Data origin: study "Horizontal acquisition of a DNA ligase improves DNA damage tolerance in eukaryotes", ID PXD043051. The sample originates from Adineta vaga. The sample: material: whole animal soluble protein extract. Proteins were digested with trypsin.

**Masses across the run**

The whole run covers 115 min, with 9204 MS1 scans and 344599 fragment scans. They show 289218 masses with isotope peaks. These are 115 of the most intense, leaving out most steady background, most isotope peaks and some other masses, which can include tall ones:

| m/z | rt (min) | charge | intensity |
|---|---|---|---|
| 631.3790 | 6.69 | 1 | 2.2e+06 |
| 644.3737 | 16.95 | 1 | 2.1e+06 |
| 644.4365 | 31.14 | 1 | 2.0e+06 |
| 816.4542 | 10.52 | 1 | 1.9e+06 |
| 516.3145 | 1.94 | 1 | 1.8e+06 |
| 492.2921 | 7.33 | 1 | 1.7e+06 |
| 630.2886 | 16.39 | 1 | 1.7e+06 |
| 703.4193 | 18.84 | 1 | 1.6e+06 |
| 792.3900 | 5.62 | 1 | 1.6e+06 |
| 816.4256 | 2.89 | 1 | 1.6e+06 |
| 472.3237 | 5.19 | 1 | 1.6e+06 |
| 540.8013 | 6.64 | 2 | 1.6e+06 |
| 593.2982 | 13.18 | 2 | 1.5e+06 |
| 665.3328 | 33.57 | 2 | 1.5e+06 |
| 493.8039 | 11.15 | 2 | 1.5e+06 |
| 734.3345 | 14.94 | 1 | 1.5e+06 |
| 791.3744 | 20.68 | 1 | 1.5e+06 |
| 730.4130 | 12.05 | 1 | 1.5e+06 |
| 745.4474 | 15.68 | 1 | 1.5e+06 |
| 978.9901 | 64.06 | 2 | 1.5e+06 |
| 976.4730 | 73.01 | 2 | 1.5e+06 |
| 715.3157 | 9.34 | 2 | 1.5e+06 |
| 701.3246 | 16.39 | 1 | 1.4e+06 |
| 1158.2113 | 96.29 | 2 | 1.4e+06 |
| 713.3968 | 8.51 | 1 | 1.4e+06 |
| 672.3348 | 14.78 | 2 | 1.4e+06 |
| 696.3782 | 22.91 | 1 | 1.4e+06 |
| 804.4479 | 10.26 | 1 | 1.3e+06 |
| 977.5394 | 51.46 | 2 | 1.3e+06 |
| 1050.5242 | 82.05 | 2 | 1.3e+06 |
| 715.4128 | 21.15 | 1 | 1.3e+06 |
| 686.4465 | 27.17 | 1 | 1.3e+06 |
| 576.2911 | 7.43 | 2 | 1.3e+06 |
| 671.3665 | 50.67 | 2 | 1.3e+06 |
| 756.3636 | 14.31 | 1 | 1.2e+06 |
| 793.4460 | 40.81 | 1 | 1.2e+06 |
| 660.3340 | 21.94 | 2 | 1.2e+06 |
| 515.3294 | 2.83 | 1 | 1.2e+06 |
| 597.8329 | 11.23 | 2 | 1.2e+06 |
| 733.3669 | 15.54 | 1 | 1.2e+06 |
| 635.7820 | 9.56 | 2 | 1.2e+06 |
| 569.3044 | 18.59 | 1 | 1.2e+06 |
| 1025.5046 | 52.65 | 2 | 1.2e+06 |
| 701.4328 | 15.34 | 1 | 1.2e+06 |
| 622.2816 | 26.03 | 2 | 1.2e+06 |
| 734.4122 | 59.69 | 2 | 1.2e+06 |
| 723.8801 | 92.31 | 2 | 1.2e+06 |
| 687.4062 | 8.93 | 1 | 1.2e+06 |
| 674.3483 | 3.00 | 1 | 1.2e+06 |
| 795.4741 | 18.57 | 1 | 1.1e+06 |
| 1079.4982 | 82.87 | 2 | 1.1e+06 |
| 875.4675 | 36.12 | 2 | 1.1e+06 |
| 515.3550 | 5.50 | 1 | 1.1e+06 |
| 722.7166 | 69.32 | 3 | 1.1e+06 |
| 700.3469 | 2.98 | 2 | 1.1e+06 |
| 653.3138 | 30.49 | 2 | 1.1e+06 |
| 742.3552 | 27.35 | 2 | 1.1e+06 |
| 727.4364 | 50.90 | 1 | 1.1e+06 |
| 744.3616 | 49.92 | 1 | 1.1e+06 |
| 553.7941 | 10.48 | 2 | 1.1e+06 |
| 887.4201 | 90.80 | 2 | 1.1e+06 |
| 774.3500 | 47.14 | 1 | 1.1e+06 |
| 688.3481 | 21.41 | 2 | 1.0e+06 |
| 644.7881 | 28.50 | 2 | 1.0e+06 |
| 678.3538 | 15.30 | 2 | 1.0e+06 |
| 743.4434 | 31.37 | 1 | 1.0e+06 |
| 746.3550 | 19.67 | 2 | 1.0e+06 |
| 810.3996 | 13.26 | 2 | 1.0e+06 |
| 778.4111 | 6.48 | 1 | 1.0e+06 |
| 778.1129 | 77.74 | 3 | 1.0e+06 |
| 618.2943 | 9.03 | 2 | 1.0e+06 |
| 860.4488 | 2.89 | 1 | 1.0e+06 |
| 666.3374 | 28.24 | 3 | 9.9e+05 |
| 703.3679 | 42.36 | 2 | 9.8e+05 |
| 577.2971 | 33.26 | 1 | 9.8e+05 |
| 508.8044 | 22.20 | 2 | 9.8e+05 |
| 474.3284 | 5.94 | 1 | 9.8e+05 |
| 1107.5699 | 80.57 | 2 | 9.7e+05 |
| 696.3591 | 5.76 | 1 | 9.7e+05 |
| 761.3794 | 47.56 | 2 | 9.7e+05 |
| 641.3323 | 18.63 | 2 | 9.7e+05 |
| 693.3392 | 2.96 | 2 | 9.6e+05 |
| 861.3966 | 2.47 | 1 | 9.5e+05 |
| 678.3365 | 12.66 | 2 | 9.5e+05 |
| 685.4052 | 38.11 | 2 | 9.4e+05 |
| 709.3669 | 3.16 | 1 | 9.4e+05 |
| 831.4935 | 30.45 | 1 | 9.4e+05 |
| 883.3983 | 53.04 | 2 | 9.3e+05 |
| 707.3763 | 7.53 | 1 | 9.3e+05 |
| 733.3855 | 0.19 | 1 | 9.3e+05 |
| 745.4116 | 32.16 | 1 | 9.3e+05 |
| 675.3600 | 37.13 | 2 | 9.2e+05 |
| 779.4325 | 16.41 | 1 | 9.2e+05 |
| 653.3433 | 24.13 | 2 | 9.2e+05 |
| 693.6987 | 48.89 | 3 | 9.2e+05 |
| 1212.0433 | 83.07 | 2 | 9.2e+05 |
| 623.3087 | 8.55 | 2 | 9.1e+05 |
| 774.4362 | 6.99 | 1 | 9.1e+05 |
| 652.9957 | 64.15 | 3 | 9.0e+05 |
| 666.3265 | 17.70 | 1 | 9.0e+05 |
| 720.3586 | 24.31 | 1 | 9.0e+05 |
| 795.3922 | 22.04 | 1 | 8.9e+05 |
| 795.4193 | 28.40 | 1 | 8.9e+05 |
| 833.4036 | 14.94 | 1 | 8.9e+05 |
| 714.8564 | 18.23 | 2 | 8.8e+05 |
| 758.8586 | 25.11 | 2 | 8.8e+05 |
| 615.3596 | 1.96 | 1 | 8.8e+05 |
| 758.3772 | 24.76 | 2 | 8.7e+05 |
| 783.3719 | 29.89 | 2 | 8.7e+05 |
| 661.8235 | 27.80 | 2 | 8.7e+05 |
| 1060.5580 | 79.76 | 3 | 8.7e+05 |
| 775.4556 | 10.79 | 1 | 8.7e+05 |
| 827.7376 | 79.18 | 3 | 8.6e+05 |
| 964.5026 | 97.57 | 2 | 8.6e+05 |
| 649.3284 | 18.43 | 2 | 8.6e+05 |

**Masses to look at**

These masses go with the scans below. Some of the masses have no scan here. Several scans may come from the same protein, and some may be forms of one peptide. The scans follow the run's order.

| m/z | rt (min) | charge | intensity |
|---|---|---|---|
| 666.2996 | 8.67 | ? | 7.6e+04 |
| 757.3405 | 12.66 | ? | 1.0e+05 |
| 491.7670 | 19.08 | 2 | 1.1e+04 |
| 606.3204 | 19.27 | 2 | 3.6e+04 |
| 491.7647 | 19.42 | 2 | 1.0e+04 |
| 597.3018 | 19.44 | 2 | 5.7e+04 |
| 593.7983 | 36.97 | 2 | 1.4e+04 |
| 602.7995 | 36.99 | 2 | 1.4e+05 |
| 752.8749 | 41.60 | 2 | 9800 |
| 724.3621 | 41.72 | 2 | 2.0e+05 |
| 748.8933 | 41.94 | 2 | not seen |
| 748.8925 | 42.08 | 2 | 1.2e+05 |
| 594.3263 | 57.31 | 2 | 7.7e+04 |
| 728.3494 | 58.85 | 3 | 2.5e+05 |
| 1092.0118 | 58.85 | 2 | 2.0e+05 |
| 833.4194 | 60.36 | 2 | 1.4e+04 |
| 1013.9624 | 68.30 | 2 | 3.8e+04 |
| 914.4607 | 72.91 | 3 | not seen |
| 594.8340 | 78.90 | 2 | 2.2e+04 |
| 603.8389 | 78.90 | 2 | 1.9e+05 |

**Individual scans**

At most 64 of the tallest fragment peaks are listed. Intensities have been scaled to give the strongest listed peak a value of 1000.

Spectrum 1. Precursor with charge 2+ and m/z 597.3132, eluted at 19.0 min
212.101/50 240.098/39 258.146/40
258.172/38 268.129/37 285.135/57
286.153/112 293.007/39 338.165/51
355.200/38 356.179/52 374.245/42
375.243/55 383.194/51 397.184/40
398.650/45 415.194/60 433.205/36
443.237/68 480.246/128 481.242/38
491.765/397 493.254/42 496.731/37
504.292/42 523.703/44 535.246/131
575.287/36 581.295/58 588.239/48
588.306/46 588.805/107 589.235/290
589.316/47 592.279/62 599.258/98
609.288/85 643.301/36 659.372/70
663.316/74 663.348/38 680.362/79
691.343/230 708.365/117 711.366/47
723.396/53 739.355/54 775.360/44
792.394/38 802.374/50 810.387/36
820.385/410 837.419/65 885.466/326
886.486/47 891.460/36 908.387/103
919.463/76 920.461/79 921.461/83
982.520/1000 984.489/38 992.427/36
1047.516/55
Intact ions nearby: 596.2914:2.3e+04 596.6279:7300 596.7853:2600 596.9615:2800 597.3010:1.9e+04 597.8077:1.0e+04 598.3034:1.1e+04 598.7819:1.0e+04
Fragment assignments: 212.10: b2 | 258.15: y2-NH3 | 374.25: y3 | 383.19: int PEGV | 443.24: y8++ | 480.25: int PPEGV | 491.77: y9++ | 535.25: b5 | 588.31: parent-H2O++ | 588.81: parent-NH3++ | 592.28: b6 | 609.29: int PPEGVE | 659.37: y6 | 663.35: a7 | 691.34: b7 | 792.39: a8 | 802.37: b8-H2O | 820.39: b8 | 885.47: y8 | 891.46: a9 | 919.46: b9 | 920.46: b9 M+1 | 921.46: b9 M+2 | 982.52: y9 | 1047.52: b10
Candidate: QT[-18.0106]PPEGVEVQK - strong
From: Succinate--CoA ligase [GDP-forming] subunit beta, mitochondrial (EDS130_LOCUS8621, A0A813XYJ7, Adineta ricciae)

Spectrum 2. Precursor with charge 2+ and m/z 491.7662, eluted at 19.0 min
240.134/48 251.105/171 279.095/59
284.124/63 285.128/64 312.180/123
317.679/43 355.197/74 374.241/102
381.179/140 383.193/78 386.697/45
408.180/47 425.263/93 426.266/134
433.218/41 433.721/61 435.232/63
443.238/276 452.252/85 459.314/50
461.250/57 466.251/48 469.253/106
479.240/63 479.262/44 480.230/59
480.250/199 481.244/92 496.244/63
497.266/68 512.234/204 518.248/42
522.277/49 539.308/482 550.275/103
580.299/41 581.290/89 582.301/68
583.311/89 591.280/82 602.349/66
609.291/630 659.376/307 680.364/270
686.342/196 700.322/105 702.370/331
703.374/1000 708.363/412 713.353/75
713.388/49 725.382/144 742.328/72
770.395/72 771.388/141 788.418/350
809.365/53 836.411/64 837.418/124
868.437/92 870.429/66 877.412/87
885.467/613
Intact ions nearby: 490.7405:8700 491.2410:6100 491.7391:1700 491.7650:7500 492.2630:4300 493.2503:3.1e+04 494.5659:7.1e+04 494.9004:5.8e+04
Against scan 1, this peptide measures about 211.09 Da lighter. Shared peaks include scan 1's y3, y6, y8 and y8++. Moved by the same mass: that scan's b6 to 381.18 (b4 here), b7 to 480.25 (b5 here), b8 to 609.29 (b6 here), b9 to 708.36 (b7 here), b10 to 836.41 (b8 here).
Fragment assignments: 284.12: int PEG | 374.24: y3 | 381.18: b4 | 383.19: int PEGV | 443.24: y8++ | 452.25: a5 | 480.25: b5 | 512.23: int PEGVE | 591.28: b6-H2O | 602.35: y5 | 609.29: b6 | 659.38: y6 | 680.36: a7 | 708.36: b7 | 770.40: y7-H2O | 771.39: y7-NH3 | 788.42: y7 | 836.41: b8 | 868.44: y8-NH3 | 885.47: y8
Candidate: PPEGVEVQK - very strong
From: Succinate--CoA ligase [GDP-forming] subunit beta, mitochondrial (EDS130_LOCUS8621, A0A813XYJ7, Adineta ricciae)

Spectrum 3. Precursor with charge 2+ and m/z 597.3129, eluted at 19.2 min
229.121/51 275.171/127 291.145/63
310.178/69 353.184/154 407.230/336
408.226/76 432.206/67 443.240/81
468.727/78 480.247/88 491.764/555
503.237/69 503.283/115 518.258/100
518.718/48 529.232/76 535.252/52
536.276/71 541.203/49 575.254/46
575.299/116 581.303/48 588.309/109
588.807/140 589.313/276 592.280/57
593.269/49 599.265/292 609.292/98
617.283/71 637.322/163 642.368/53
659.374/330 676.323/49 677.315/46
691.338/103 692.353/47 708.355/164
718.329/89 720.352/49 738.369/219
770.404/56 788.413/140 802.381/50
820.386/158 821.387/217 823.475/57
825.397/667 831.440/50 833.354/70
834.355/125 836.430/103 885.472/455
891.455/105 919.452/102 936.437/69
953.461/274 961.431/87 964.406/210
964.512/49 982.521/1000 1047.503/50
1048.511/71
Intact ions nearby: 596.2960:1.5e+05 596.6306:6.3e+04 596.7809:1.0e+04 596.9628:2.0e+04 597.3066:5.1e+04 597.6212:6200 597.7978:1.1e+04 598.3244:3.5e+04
The same precursor as scan 1 and at about the same time. The peaks in common include that scan's b8, b9, b10, y6, y8, y8++, y9 and y9++.
Fragment assignments: 275.17: y2 | 291.15: b3-H2O | 443.24: y8++ | 480.25: int PPEGV | 491.76: y9++ | 503.28: y4 | 535.25: b5 | 575.25: b6-NH3 | 588.31: parent-H2O++ | 588.81: parent-NH3++ | 592.28: b6 | 609.29: int PPEGVE | 659.37: y6 | 691.34: b7 | 770.40: y7-H2O | 788.41: y7 | 802.38: b8-H2O | 820.39: b8 | 885.47: y8 | 891.46: a9 | 919.45: b9 | 964.51: y9-H2O | 982.52: y9 | 1047.50: b10
Candidate: QT[-18.0106]PPEGVEVQK - strong
From: Succinate--CoA ligase [GDP-forming] subunit beta, mitochondrial (EDS130_LOCUS8621, A0A813XYJ7, Adineta ricciae)

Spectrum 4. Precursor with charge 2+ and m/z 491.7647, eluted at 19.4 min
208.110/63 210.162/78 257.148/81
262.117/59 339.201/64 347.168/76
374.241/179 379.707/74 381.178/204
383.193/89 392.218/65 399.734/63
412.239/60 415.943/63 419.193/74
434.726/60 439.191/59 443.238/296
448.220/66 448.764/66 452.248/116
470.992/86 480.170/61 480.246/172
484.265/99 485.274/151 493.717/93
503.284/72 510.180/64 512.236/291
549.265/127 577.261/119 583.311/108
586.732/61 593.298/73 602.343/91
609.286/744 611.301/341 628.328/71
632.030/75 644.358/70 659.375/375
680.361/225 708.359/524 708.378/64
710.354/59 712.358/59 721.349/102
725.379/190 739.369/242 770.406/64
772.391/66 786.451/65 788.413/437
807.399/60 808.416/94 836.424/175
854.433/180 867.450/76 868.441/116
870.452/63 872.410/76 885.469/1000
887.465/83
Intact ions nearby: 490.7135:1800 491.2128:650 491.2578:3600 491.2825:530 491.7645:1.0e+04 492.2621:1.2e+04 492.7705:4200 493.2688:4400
Same precursor as scan 2 and at about the same time. The peaks in common include scan 2's b6, b7, b8, y3, y6, y7, y8 and y8++.
Fragment assignments: 374.24: y3 | 381.18: b4 | 383.19: int PEGV | 434.73: y8-NH3++ | 443.24: y8++ | 452.25: a5 | 480.25: b5 | 485.27: y4-H2O | 503.28: y4 | 512.24: int PEGVE | 609.29: b6 | 611.30: int PEGVEV | 659.38: y6 | 680.36: a7 | 708.36: b7 | 770.41: y7-H2O | 788.41: y7 | 808.42: a8 | 836.42: b8 | 868.44: y8-NH3 | 885.47: y8
Candidate: PPEGVEVQK - very strong
From: Succinate--CoA ligase [GDP-forming] subunit beta, mitochondrial (EDS130_LOCUS8621, A0A813XYJ7, Adineta ricciae)

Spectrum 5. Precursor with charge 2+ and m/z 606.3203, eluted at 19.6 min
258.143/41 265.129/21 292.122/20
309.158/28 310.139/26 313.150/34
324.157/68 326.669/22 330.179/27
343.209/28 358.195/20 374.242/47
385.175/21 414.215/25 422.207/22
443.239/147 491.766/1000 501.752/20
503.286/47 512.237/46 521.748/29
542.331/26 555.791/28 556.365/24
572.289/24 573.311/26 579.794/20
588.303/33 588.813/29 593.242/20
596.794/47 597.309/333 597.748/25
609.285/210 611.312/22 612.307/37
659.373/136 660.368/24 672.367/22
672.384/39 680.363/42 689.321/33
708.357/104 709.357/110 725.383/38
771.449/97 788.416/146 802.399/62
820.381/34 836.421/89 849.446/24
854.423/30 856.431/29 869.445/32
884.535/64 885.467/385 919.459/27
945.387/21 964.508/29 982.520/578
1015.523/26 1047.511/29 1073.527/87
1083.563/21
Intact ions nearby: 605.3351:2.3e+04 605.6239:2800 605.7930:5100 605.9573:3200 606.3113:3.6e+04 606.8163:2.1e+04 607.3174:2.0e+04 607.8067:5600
Compared with scan 1, the neutral mass is about 18.01 Da heavier. Shared peaks include that scan's y3, y6, y8, y8++, y9 and y9++. Shifted by that mass: scan 1's b7 to 709.36.
Fragment assignments: 258.14: y2-NH3 | 309.16: b3-H2O | 310.14: b3-NH3 | 324.16: int PPE | 374.24: y3 | 443.24: y8++ | 491.77: y9++ | 503.29: y4 | 512.24: int PEGVE | 597.31: parent-H2O++ | 609.29: int PPEGVE | 659.37: y6 | 709.36: b7 | 788.42: y7 | 820.38: b8-H2O | 885.47: y8 | 919.46: b9-H2O | 964.51: y9-H2O | 982.52: y9 | 1047.51: b10-H2O | 1083.56: y10
Candidate: QTPPEGVEVQK - very strong
From: Succinate--CoA ligase [GDP-forming] subunit beta, mitochondrial (EDS130_LOCUS8621, A0A813XYJ7, Adineta ricciae)

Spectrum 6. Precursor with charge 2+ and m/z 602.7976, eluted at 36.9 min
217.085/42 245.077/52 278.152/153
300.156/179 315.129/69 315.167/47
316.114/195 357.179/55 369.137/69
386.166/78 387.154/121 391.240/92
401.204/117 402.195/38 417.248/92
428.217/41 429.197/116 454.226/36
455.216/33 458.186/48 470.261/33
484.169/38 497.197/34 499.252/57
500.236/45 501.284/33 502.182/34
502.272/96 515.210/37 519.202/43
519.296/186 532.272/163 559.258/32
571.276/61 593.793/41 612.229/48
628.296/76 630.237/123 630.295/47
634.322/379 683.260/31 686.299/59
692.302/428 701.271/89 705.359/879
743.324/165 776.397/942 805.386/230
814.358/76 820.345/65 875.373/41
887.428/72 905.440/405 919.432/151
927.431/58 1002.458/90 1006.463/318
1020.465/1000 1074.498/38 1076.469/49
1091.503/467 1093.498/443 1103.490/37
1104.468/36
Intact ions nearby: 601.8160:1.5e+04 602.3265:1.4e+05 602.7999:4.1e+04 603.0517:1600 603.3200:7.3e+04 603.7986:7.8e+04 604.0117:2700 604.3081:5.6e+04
Fragment assignments: 245.08: int DE | 278.15: y2 | 300.16: b3 | 315.13: int ADQ | 316.11: int ADE | 357.18: int DQI | 386.17: int AADQ | 387.15: int ADEA | 391.24: y3 | 401.20: a4 | 428.22: int ADQI | 429.20: b4 | 500.24: b5 | 501.28: y4-H2O | 502.27: y4-NH3 | 519.30: y4 | 571.28: b6 | 593.79: parent-H2O++ | 634.32: y5 | 686.30: b7 | 705.36: y6 | 776.40: y7 | 814.36: b8 | 887.43: y8-H2O | 905.44: y8 | 1002.46: y9-H2O | 1020.47: y9 | 1091.50: y10
Candidate: LADEAADQIMK - very strong
From: Succinate--CoA ligase [GDP-forming] subunit beta, mitochondrial (EDS130_LOCUS8621, A0A813XYJ7, Adineta ricciae) (or a close relative)

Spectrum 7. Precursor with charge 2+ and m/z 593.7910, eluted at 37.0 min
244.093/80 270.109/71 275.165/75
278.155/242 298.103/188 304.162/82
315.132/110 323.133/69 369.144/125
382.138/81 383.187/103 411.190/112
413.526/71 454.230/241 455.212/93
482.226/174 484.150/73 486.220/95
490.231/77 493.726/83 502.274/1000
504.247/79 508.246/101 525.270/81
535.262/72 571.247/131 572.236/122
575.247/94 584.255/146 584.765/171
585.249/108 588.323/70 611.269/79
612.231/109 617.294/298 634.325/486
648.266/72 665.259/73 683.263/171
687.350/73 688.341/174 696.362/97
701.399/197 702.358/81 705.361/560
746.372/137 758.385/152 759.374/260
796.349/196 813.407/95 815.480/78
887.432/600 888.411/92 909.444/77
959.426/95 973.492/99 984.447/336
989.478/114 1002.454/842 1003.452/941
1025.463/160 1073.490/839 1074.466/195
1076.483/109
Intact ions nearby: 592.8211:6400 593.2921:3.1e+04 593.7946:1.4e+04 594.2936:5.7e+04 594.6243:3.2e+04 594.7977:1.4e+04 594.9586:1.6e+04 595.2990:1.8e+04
Fragment assignments: nothing assigned
Candidate: no reliable match

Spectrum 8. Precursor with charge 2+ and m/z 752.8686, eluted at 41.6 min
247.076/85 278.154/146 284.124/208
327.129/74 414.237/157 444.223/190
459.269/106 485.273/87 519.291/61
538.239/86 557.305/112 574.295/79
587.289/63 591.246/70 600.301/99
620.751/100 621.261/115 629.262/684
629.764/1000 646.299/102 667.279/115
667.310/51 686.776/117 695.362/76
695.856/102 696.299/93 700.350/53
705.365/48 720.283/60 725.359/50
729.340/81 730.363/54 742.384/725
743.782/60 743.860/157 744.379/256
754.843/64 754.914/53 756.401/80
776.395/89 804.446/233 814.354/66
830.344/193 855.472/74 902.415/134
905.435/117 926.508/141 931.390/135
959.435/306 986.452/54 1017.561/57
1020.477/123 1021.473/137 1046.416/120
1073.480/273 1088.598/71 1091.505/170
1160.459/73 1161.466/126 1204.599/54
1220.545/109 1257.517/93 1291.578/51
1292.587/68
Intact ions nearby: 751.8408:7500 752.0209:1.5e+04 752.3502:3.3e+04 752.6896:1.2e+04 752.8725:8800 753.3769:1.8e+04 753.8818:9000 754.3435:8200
Compared with scan 6, this peptide measures about 300.14 Da heavier. Shared peaks include that scan's y2, y4, y6, y7, y8, y9 and y10. Moved by the same mass: scan 6's b3 to 600.30 (b5 here), b4 to 729.34 (b6 here), b7 to 986.45 (b9 here).
Fragment assignments: 278.15: y2 | 284.12: b2-NH3 | 414.24: b3 | 444.22: y8-H2O++ | 485.27: b4 | 519.29: y4 | 600.30: b5 | 695.36: y12++ | 705.37: y6 | 729.34: b6 | 743.86: parent-H2O++ | 776.40: y7 | 905.44: y8 | 986.45: b9 | 1020.48: y9 | 1021.47: y9 M+1 | 1073.48: y10-H2O | 1091.51: y10 | 1204.60: y11
Candidate: DK[+57.0215]LADEAADQIMK - moderate
From: Succinate--CoA ligase [GDP-forming] subunit beta, mitochondrial (EDS130_LOCUS8621, A0A813XYJ7, Adineta ricciae) (or a close relative), if the peptide is right

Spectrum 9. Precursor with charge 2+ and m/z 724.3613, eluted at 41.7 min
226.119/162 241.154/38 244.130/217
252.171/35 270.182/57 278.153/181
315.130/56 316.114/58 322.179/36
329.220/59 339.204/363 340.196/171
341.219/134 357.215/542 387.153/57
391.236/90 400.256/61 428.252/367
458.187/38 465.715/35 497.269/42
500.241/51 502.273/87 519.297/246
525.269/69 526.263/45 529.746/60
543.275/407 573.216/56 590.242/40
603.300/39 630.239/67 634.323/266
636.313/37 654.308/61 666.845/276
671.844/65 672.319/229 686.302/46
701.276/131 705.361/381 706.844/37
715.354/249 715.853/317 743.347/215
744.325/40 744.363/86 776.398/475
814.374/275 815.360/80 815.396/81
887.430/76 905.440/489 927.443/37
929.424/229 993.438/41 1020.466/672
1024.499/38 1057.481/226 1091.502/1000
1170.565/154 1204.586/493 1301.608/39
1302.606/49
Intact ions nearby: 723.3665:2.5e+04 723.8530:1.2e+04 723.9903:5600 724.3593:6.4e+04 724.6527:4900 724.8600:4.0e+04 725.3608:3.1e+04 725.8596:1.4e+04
Relative to scan 6, this peptide measures about 243.13 Da heavier. The peaks in common include scan 6's y3, y4, y5, y6, y7, y8, y9 and y10. Moved by the same mass: that scan's b3 to 543.28 (b5 here), b4 to 672.32 (b6 here), b7 to 929.42 (b9 here), b8 to 1057.48 (b10 here).
Fragment assignments: 226.12: b2-H2O | 244.13: b2 | 278.15: y2 | 315.13: int ADQ | 316.11: int ADE | 329.22: a3 | 339.20: b3-H2O | 357.22: b3 | 387.15: int ADEA | 391.24: y3 | 400.26: a4 | 428.25: b4 | 502.27: y4-NH3 | 519.30: y4 | 525.27: b5-H2O | 543.28: b5 | 634.32: y5 | 654.31: b6-H2O | 666.85: y12++ | 672.32: b6 | 705.36: y6 | 715.35: parent-H2O++ | 715.85: parent-NH3++ | 776.40: y7 | 887.43: y8-H2O | 905.44: y8 | 929.42: b9 | 1020.47: y9 | 1057.48: b10 | 1091.50: y10 | 1170.57: b11 | 1204.59: y11 | 1301.61: b12 | 1302.61: b12 M+1
Candidate: DKLADEAADQIMK - very strong
From: Succinate--CoA ligase [GDP-forming] subunit beta, mitochondrial (EDS130_LOCUS8621, A0A813XYJ7, Adineta ricciae) (or a close relative)

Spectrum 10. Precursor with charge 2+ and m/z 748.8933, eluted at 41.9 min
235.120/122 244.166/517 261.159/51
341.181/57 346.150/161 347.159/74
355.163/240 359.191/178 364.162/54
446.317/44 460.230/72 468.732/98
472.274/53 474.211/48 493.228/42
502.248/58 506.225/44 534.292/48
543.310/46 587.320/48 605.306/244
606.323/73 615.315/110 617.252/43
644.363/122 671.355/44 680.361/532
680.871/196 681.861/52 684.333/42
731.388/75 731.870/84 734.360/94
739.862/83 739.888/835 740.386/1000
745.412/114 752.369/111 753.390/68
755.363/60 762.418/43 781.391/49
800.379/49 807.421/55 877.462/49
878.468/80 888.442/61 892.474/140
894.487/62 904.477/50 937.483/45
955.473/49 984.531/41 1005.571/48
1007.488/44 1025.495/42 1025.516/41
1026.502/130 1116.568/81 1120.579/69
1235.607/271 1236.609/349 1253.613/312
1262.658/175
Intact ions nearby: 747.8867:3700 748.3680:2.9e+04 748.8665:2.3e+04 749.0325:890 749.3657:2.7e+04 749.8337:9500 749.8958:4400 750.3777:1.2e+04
Fragment assignments: nothing assigned
Candidate: no confident match

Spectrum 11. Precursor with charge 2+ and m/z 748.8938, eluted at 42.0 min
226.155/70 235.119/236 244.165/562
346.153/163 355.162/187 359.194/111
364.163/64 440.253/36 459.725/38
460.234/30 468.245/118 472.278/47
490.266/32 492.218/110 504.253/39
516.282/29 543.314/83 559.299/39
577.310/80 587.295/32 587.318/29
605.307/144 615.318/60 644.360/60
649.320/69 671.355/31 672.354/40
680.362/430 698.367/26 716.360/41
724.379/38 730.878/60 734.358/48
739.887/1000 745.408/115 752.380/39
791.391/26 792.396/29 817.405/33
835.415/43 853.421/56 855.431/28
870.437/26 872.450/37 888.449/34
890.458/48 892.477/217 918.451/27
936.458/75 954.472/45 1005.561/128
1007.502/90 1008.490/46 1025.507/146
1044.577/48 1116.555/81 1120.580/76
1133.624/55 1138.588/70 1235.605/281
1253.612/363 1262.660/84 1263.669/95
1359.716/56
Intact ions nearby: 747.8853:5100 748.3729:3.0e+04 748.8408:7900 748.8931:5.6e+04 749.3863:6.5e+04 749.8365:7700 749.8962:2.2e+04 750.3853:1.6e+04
Fragment assignments: nothing assigned
Candidate: no peptide assigned

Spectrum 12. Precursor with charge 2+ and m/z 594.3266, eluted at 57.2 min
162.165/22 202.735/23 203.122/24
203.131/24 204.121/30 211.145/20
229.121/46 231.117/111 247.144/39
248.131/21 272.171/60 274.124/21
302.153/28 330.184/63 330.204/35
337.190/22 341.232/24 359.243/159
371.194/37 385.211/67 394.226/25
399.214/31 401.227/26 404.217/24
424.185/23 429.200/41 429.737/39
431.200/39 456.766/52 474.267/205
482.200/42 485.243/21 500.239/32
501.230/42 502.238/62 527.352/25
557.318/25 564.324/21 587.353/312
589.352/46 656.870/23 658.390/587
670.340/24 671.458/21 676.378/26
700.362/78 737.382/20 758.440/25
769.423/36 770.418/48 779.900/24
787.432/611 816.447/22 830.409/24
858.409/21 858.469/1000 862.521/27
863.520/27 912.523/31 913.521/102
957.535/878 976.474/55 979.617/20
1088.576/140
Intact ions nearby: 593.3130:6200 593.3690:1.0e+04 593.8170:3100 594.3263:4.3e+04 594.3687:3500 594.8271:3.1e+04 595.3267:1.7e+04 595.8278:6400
Fragment assignments: 203.12: a2 | 231.12: b2 | 302.15: int MVA | 330.18: b3 | 341.23: y3-H2O | 359.24: y3 | 371.19: int VAEA | 385.21: y7-H2O++ | 394.23: y7++ | 401.23: b4 | 429.20: int EALD | 429.74: y8++ | 431.20: int MVAE | 474.27: y4 | 587.35: y5 | 658.39: y6 | 769.42: y7-H2O | 770.42: y7-NH3 | 787.43: y7 | 858.47: y8 | 957.54: y9 | 1088.58: y10
Candidate: VMVAEALDIAR - very strong
From: Succinate--CoA ligase [GDP-forming] subunit beta, mitochondrial (EDS130_LOCUS8621, A0A813XYJ7, Adineta ricciae)

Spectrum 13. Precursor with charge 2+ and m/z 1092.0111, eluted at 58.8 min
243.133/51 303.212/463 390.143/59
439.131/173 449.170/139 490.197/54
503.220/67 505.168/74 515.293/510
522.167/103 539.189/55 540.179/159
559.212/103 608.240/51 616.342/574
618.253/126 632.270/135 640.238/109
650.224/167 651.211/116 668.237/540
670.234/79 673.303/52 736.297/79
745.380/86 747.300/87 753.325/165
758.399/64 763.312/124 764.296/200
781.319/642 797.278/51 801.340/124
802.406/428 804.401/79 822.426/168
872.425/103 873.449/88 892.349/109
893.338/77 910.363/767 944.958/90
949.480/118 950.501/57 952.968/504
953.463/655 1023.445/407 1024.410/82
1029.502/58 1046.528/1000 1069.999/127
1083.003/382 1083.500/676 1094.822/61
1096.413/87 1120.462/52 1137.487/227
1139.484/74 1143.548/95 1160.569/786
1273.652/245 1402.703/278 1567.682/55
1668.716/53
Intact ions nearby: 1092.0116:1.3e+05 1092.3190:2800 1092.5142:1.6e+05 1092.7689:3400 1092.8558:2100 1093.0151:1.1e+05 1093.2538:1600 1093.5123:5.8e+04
Fragment assignments: 243.13: int IE | 303.21: y2 | 390.14: int C[+57.0215]TQ | 439.13: b3 | 515.29: y4 | 522.17: b4-H2O | 540.18: b4 | 616.34: y5 | 640.24: a5 | 650.22: b5-H2O | 651.21: b5-NH3 | 668.24: b5 | 745.38: y6 | 753.33: a6 | 758.40: y13++ | 763.31: b6-H2O | 764.30: b6-NH3 | 781.32: b6 | 802.41: y7 | 822.43: y14++ | 892.35: b7-H2O | 893.34: b7-NH3 | 910.36: b7 | 949.48: y8 | 952.97: y16++ | 953.46: y16++ M+1 | 1023.45: b8 | 1029.50: y9-NH3 | 1046.53: y9 | 1083.00: parent-H2O++ | 1083.50: parent-NH3++ | 1120.46: b9-NH3 | 1137.49: b9 | 1143.55: y10-NH3 | 1160.57: y10 | 1273.65: y11 | 1402.70: y12 | 1567.68: b13 | 1668.72: b14
Candidate: YDC[+57.0215]TQIEINPFGETPDKR - very strong
From: Succinate--CoA ligase [GDP-forming] subunit beta, mitochondrial (EDS130_LOCUS8621, A0A813XYJ7, Adineta ricciae)

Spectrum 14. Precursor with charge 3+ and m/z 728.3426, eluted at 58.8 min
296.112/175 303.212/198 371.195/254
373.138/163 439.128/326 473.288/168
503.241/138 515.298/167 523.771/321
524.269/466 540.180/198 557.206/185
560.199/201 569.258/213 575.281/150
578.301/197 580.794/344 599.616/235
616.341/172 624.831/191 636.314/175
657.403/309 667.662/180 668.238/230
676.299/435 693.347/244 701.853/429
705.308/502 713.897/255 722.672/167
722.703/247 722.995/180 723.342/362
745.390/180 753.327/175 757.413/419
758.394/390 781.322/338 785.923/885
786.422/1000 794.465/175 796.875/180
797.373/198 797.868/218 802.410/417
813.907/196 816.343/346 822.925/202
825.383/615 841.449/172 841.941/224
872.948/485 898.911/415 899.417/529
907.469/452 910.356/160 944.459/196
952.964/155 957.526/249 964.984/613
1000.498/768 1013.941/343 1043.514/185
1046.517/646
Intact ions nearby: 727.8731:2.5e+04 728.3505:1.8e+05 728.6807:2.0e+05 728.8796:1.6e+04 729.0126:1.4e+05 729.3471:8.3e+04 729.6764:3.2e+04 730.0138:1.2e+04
The same neutral mass as scan 13, at another charge and at about the same time. Recurring here: that scan's y2, y4, y5, y6, y7, y9, y13++ and y16++.
Fragment assignments: 303.21: y2 | 371.20: int QIE | 439.13: b3 | 515.30: y4 | 523.77: y9++ | 540.18: b4 | 580.79: y10++ | 616.34: y5 | 668.24: b5 | 693.35: y12-NH3++ | 701.85: y12++ | 722.67: parent-NH3+++ | 745.39: y6 | 753.33: a6 | 758.39: y13++ | 781.32: b6 | 802.41: y7 | 813.91: y14-NH3++ | 872.95: y15++ | 910.36: b7 | 944.46: y16-NH3++ | 952.96: y16++ | 1046.52: y9
Candidate: YDC[+57.0215]TQIEINPFGETPDKR - very strong
From: Succinate--CoA ligase [GDP-forming] subunit beta, mitochondrial (EDS130_LOCUS8621, A0A813XYJ7, Adineta ricciae)

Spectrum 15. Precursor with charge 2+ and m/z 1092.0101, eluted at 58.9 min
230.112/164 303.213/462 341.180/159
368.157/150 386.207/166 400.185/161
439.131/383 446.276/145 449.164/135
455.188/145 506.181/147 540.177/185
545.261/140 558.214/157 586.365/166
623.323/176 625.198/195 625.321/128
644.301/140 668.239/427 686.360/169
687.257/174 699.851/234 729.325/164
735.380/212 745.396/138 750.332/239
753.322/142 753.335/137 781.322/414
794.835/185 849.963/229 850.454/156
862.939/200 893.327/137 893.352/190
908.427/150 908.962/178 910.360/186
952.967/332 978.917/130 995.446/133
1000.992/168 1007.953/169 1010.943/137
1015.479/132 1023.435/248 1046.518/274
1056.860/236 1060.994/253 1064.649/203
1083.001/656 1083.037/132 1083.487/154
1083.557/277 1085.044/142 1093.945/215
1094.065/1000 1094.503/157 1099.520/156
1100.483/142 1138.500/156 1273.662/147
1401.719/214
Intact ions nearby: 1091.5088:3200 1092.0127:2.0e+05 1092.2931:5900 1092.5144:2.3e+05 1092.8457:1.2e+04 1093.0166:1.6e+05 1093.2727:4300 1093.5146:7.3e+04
The same neutral mass as scan 14, in a different charge state and at about the same time. Shared peaks include scan 14's b4, b5, b6, b7, y2, y6, y9 and y16++.
Fragment assignments: 303.21: y2 | 439.13: b3 | 540.18: b4 | 668.24: b5 | 745.40: y6 | 753.32: a6 | 781.32: b6 | 893.33: b7-NH3 | 910.36: b7 | 952.97: y16++ | 1046.52: y9 | 1083.00: parent-H2O++ | 1083.49: parent-NH3++ | 1273.66: y11
Candidate: YDC[+57.0215]TQIEINPFGETPDKR - very strong
From: Succinate--CoA ligase [GDP-forming] subunit beta, mitochondrial (EDS130_LOCUS8621, A0A813XYJ7, Adineta ricciae)

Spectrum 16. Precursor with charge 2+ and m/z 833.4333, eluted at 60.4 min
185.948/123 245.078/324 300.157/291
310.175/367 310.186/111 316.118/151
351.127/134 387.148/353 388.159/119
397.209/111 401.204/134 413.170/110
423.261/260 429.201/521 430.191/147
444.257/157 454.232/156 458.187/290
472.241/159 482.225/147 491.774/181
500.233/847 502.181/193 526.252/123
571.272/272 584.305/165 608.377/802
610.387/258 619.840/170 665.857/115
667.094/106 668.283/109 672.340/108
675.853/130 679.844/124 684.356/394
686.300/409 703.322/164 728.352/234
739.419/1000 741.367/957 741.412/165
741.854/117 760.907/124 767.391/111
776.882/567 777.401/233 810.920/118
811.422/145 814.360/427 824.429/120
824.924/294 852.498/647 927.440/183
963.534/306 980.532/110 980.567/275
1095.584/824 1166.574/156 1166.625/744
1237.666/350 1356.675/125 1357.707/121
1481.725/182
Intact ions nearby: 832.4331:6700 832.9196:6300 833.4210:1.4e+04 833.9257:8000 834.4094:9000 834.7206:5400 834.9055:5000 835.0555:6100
Compared with scan 6, the neutral mass is about 461.27 Da heavier. Recurring here: scan 6's b3, b4, b5, b6, b7 and b8. Shifted by that mass: that scan's y2 to 739.42 (y5 here), y3 to 852.50 (y6 here), y4 to 980.57 (y7 here), y5 to 1095.58 (y8 here), y6 to 1166.63 (y9 here).
Fragment assignments: 245.08: int DE | 300.16: b3 | 310.18: y2 | 387.15: int ADEA | 401.20: a4 | 423.26: y3 | 429.20: b4 | 472.24: a5 | 482.23: b5-H2O | 500.23: b5 | 571.27: b6 | 608.38: y4 | 668.28: b7-H2O | 686.30: b7 | 739.42: y5 | 741.37: y12++ | 776.88: y13++ | 814.36: b8 | 824.43: parent-H2O++ | 824.92: parent-NH3++ | 852.50: y6 | 927.44: b9 | 963.53: y7-NH3 | 980.57: y7 | 1095.58: y8 | 1166.63: y9 | 1237.67: y10 | 1356.68: b12 | 1481.73: y12
Candidate: LADEAADQIMK[+57.0215]LYK - moderate
From: Succinate--CoA ligase [GDP-forming] subunit beta, mitochondrial (EDS130_LOCUS8621, A0A813XYJ7, Adineta ricciae) (or a close relative), if the peptide is right

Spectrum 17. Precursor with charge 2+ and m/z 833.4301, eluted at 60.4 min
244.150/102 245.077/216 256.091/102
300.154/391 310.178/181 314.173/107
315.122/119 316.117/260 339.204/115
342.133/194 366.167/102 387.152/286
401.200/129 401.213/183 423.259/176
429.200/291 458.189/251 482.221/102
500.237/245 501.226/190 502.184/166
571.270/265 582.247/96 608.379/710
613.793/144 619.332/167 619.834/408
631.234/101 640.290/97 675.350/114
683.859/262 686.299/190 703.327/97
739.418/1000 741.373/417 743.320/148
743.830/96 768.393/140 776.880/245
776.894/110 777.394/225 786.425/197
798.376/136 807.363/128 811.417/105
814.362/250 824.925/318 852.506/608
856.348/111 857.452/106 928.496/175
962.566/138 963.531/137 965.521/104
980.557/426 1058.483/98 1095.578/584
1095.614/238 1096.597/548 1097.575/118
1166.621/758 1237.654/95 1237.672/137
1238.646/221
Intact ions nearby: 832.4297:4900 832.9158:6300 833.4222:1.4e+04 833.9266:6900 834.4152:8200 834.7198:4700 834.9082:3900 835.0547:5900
Against scan 6, the neutral mass is about 461.27 Da heavier. Recurring here: scan 6's b3, b4, b5, b6, b7 and b8. Moved by the same mass: that scan's y2 to 739.42 (y5 here), y3 to 852.51 (y6 here), y4 to 980.56 (y7 here), y5 to 1095.58 (y8 here), y6 to 1166.62 (y9 here).
Fragment assignments: 245.08: int DE | 300.15: b3 | 310.18: y2 | 316.12: int ADE | 387.15: int ADEA | 401.20: a4 | 423.26: y3 | 429.20: b4 | 482.22: b5-H2O | 500.24: b5 | 571.27: b6 | 608.38: y4 | 613.79: b11-NH3++ | 619.33: y10++ | 675.35: y11-NH3++ | 683.86: y11++ | 686.30: b7 | 739.42: y5 | 741.37: y12++ | 776.89: y13++ | 814.36: b8 | 824.93: parent-NH3++ | 852.51: y6 | 963.53: y7-NH3 | 980.56: y7 | 1058.48: b10 | 1095.58: y8 | 1166.62: y9 | 1237.65: y10
Candidate: LADEAADQIMK[+57.0215]LYK - strong
From: Succinate--CoA ligase [GDP-forming] subunit beta, mitochondrial (EDS130_LOCUS8621, A0A813XYJ7, Adineta ricciae) (or a close relative)

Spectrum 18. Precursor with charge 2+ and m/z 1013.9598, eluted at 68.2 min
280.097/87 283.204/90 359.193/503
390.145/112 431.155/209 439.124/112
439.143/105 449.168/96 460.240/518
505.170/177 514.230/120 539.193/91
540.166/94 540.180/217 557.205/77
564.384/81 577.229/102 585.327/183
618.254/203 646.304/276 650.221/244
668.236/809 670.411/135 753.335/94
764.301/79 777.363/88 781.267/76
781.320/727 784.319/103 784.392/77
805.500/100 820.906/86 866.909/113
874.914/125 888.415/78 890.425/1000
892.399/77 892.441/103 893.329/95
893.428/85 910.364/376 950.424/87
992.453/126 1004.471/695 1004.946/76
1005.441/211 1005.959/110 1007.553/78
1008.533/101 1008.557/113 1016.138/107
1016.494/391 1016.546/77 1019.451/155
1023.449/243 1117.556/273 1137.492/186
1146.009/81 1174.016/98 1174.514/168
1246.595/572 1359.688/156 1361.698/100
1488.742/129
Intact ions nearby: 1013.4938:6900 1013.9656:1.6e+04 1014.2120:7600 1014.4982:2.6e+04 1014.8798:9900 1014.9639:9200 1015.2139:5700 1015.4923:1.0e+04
Against scan 15, the neutral mass is about 156.10 Da lighter. Recurring here: that scan's b4, b5, b6 and b7. Moved by the same mass, divided by the ion's charge: that scan's y9 to 890.43 (y8 here), y11 to 1117.56 (y10 here), y16++ to 874.91 (y15++ here).
Fragment assignments: 359.19: y3 | 390.15: int C[+57.0215]TQ | 460.24: y4 | 505.17: int DC[+57.0215]TQ | 540.18: b4 | 646.30: y6 | 650.22: b5-H2O | 668.24: b5 | 764.30: b6-NH3 | 781.32: b6 | 874.91: y15++ | 890.43: y8 | 893.33: b7-NH3 | 910.36: b7 | 1004.47: y9 | 1004.95: parent-H2O++ | 1005.44: parent-NH3++ | 1023.45: b8 | 1117.56: y10 | 1137.49: b9 | 1246.60: y11 | 1359.69: y12
Candidate: YDC[+57.0215]TQIEINPFGETPDK - very strong
From: Succinate--CoA ligase [GDP-forming] subunit beta, mitochondrial (EDS130_LOCUS8621, A0A813XYJ7, Adineta ricciae)

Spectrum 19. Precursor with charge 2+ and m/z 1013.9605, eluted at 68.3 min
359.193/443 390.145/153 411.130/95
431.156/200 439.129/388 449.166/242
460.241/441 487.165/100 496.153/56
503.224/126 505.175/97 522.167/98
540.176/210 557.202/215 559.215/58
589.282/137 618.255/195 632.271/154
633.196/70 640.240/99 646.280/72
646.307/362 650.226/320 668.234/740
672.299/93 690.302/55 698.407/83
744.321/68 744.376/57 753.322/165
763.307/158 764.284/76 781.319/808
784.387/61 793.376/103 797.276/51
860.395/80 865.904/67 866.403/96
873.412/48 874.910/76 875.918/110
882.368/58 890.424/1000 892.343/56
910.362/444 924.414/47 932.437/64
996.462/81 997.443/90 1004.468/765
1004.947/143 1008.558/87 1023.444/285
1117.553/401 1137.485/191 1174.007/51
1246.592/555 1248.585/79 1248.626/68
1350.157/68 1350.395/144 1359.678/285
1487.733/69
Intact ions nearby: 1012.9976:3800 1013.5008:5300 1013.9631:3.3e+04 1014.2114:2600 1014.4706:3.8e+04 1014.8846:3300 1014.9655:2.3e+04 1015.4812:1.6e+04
The same precursor as scan 18 and at about the same time. Shared peaks include scan 18's y4, y6, y8, y9, y10, y11, y12 and y15++.
Fragment assignments: 359.19: y3 | 390.15: int C[+57.0215]TQ | 411.13: a3 | 439.13: b3 | 460.24: y4 | 505.18: int DC[+57.0215]TQ | 522.17: b4-H2O | 540.18: b4 | 589.28: y5 | 640.24: a5 | 646.31: y6 | 650.23: b5-H2O | 668.23: b5 | 744.38: y13++ | 753.32: a6 | 763.31: b6-H2O | 764.28: b6-NH3 | 781.32: b6 | 793.38: y7 | 865.90: y15-H2O++ | 866.40: y15-NH3++ | 874.91: y15++ | 882.37: a7 | 890.42: y8 | 892.34: b7-H2O | 910.36: b7 | 932.44: y16++ | 1004.47: y9 | 1004.95: parent-H2O++ | 1023.44: b8 | 1117.55: y10 | 1137.49: b9 | 1246.59: y11 | 1359.68: y12 | 1487.73: y13
Candidate: YDC[+57.0215]TQIEINPFGETPDK - very strong
From: Succinate--CoA ligase [GDP-forming] subunit beta, mitochondrial (EDS130_LOCUS8621, A0A813XYJ7, Adineta ricciae)

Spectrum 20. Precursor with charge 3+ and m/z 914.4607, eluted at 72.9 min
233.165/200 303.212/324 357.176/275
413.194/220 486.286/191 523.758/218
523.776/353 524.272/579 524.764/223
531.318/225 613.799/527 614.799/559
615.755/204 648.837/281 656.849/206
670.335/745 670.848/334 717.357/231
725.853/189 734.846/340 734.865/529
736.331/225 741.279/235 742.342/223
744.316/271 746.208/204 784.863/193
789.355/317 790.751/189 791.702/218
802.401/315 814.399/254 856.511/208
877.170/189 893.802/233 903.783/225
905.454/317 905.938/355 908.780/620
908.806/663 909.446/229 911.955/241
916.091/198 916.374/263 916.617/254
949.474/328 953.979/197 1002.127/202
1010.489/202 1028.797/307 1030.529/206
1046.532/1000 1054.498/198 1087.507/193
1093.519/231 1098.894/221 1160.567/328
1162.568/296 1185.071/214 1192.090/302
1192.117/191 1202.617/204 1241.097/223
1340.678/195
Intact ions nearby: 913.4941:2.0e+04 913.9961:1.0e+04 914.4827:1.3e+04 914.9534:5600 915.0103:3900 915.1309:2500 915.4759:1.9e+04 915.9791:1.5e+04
Against scan 13, this peptide measures about 558.35 Da heavier. Shared peaks include scan 13's y2, y7, y8, y9 and y10.
Fragment assignments: 233.17: a2 | 303.21: y2 | 357.18: int EIN | 523.76: y9++ | 613.80: b9++ | 670.34: b10++ | 725.85: b11-H2O++ | 734.87: b11++ | 802.40: y7 | 908.78: parent-NH3+++ | 949.47: y8 | 1010.49: y17++ | 1046.53: y9 | 1054.50: b17-H2O++ | 1160.57: y10 | 1162.57: b19++ | 1241.10: y20++
Candidate: LFLK[+57.0215]YDC[+57.0215]TQIEINPFGETPDKR - moderate
From: Succinate--CoA ligase [GDP-forming] subunit beta, mitochondrial (EDS130_LOCUS8621, A0A813XYJ7, Adineta ricciae), if the peptide is right

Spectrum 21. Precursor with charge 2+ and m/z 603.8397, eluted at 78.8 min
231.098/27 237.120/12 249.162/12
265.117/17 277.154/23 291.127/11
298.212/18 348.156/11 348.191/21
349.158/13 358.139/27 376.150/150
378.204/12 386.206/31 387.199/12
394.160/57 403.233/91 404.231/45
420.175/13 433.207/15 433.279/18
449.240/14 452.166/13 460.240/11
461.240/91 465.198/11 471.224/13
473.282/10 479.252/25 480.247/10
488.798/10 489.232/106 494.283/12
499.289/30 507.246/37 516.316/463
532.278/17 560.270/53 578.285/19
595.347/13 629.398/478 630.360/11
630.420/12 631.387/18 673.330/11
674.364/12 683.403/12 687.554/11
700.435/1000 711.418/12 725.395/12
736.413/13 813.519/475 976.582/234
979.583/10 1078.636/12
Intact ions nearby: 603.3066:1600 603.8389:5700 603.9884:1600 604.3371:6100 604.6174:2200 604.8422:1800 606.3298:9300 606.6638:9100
Fragment assignments: 231.10: b2 | 249.16: int YL-CO | 265.12: int TY | 277.15: int YL | 298.21: int LAI | 348.19: int YLA | 376.15: b3-H2O | 378.20: int TYL | 386.21: y3-NH3 | 394.16: b3 | 403.23: y3 | 449.24: int TYLA | 479.25: a4 | 488.80: y8++ | 489.23: b4-H2O | 499.29: y4-NH3 | 507.25: b4 | 516.32: y4 | 560.27: b5-H2O | 578.29: b5 | 629.40: y5 | 683.40: y6-NH3 | 700.44: y6 | 813.52: y7 | 976.58: y8
Candidate: ETYLAILLDR - very strong
From: Succinate--CoA ligase [GDP-forming] subunit beta, mitochondrial (EDS130_LOCUS8621, A0A813XYJ7, Adineta ricciae)

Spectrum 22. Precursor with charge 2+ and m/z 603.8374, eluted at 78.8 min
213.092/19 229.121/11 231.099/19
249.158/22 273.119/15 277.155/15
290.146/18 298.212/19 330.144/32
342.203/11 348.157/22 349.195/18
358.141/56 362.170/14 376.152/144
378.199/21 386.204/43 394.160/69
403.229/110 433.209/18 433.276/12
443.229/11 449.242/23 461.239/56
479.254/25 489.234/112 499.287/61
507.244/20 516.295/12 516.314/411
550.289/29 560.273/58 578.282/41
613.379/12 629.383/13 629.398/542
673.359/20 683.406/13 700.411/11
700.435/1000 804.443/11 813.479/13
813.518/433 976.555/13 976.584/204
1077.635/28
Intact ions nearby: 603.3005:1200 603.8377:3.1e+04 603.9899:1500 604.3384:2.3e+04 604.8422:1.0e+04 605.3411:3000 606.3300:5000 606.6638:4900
The same precursor as scan 21 and at about the same time. Shared peaks include that scan's b4, b5, y3, y4, y5, y6, y7 and y8.
Fragment assignments: 231.10: b2 | 249.16: int YL-CO | 273.12: y2-NH3 | 277.16: int YL | 290.15: y2 | 298.21: int LAI | 342.20: y6-NH3++ | 376.15: b3-H2O | 386.20: y3-NH3 | 394.16: b3 | 403.23: y3 | 449.24: int TYLA | 489.23: b4-H2O | 499.29: y4-NH3 | 507.24: b4 | 516.31: y4 | 550.29: a5 | 560.27: b5-H2O | 578.28: b5 | 629.40: y5 | 673.36: b6-H2O | 683.41: y6-NH3 | 700.44: y6 | 804.44: b7 | 813.52: y7 | 976.58: y8 | 1077.64: y9
Candidate: ETYLAILLDR - very strong
From: Succinate--CoA ligase [GDP-forming] subunit beta, mitochondrial (EDS130_LOCUS8621, A0A813XYJ7, Adineta ricciae)

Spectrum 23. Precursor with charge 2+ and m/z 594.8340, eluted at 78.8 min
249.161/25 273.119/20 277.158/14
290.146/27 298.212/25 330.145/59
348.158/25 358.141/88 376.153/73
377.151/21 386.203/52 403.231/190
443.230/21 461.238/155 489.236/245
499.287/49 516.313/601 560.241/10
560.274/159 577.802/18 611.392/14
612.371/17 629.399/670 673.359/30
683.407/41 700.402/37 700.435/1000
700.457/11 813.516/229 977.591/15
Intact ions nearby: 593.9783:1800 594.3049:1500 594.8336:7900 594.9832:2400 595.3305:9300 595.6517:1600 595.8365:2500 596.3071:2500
Relative to scan 22, the neutral mass is about 18.01 Da lighter. Shared peaks include scan 22's y2, y3, y4, y5, y6 and y7. Moved by the same mass: scan 22's b3 to 376.15, b4 to 489.24, b5 to 560.27.
Fragment assignments: 273.12: y2-NH3 | 290.15: y2 | 298.21: int LAI | 348.16: a3 | 358.14: b3-H2O | 376.15: b3 | 386.20: y3-NH3 | 403.23: y3 | 461.24: a4 | 489.24: b4 | 499.29: y4-NH3 | 516.31: y4 | 560.27: b5 | 611.39: y5-H2O | 612.37: y5-NH3 | 629.40: y5 | 673.36: b6 | 683.41: y6-NH3 | 700.44: y6 | 813.52: y7
Candidate: [-18.0106]-ETYLAILLDR - moderate
From: Succinate--CoA ligase [GDP-forming] subunit beta, mitochondrial (EDS130_LOCUS8621, A0A813XYJ7, Adineta ricciae), if the peptide is right

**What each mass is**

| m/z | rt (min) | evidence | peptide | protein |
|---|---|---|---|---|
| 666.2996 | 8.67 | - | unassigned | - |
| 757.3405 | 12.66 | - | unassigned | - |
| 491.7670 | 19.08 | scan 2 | PPEGVEVQK | Succinate--CoA ligase [GDP-forming] subunit beta, mitochondrial (A0A813XYJ7) |
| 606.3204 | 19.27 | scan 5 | QTPPEGVEVQK | Succinate--CoA ligase [GDP-forming] subunit beta, mitochondrial (A0A813XYJ7) |
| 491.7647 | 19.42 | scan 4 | PPEGVEVQK | Succinate--CoA ligase [GDP-forming] subunit beta, mitochondrial (A0A813XYJ7) |
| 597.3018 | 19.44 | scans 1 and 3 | QT[-18.0106]PPEGVEVQK | Succinate--CoA ligase [GDP-forming] subunit beta, mitochondrial (A0A813XYJ7) |
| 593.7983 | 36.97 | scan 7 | unassigned | - |
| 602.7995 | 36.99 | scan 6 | LADEAADQIMK | Succinate--CoA ligase [GDP-forming] subunit beta, mitochondrial (A0A813XYJ7) (or a close relative) |
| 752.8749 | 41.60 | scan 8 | DK[+57.0215]LADEAADQIMK (uncertain) | Succinate--CoA ligase [GDP-forming] subunit beta, mitochondrial (A0A813XYJ7) (or a close relative), if the peptide is right |
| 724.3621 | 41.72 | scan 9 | DKLADEAADQIMK | Succinate--CoA ligase [GDP-forming] subunit beta, mitochondrial (A0A813XYJ7) (or a close relative) |
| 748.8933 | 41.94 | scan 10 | unassigned | - |
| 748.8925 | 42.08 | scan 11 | unassigned | - |
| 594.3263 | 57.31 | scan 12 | VMVAEALDIAR | Succinate--CoA ligase [GDP-forming] subunit beta, mitochondrial (A0A813XYJ7) |
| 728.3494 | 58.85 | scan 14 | YDC[+57.0215]TQIEINPFGETPDKR | Succinate--CoA ligase [GDP-forming] subunit beta, mitochondrial (A0A813XYJ7) |
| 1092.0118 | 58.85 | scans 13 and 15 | YDC[+57.0215]TQIEINPFGETPDKR | Succinate--CoA ligase [GDP-forming] subunit beta, mitochondrial (A0A813XYJ7) |
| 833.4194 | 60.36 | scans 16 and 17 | LADEAADQIMK[+57.0215]LYK | Succinate--CoA ligase [GDP-forming] subunit beta, mitochondrial (A0A813XYJ7) (or a close relative) |
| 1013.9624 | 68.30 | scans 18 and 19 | YDC[+57.0215]TQIEINPFGETPDK | Succinate--CoA ligase [GDP-forming] subunit beta, mitochondrial (A0A813XYJ7) |
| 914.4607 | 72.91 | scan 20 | LFLK[+57.0215]YDC[+57.0215]TQIEINPFGETPDKR (uncertain) | Succinate--CoA ligase [GDP-forming] subunit beta, mitochondrial (A0A813XYJ7), if the peptide is right |
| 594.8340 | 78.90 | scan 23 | [-18.0106]-ETYLAILLDR (uncertain) | Succinate--CoA ligase [GDP-forming] subunit beta, mitochondrial (A0A813XYJ7), if the peptide is right |
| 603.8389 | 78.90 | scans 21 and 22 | ETYLAILLDR | Succinate--CoA ligase [GDP-forming] subunit beta, mitochondrial (A0A813XYJ7) |

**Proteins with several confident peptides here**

- Scans 1, 2, 3, 4, 5, 6, 9, 12, 13, 14, 15, 17, 18, 19, 21 and 22: 9 peptides of Succinate--CoA ligase [GDP-forming] subunit beta, mitochondrial (EDS130_LOCUS8621, A0A813XYJ7, Adineta ricciae). These scans cover residues 128-159, 214-229 and 234-251 of its 432 residues. 3 of the peptides could also come from a close relative. Scans 8, 16, 20 and 23 may belong here too.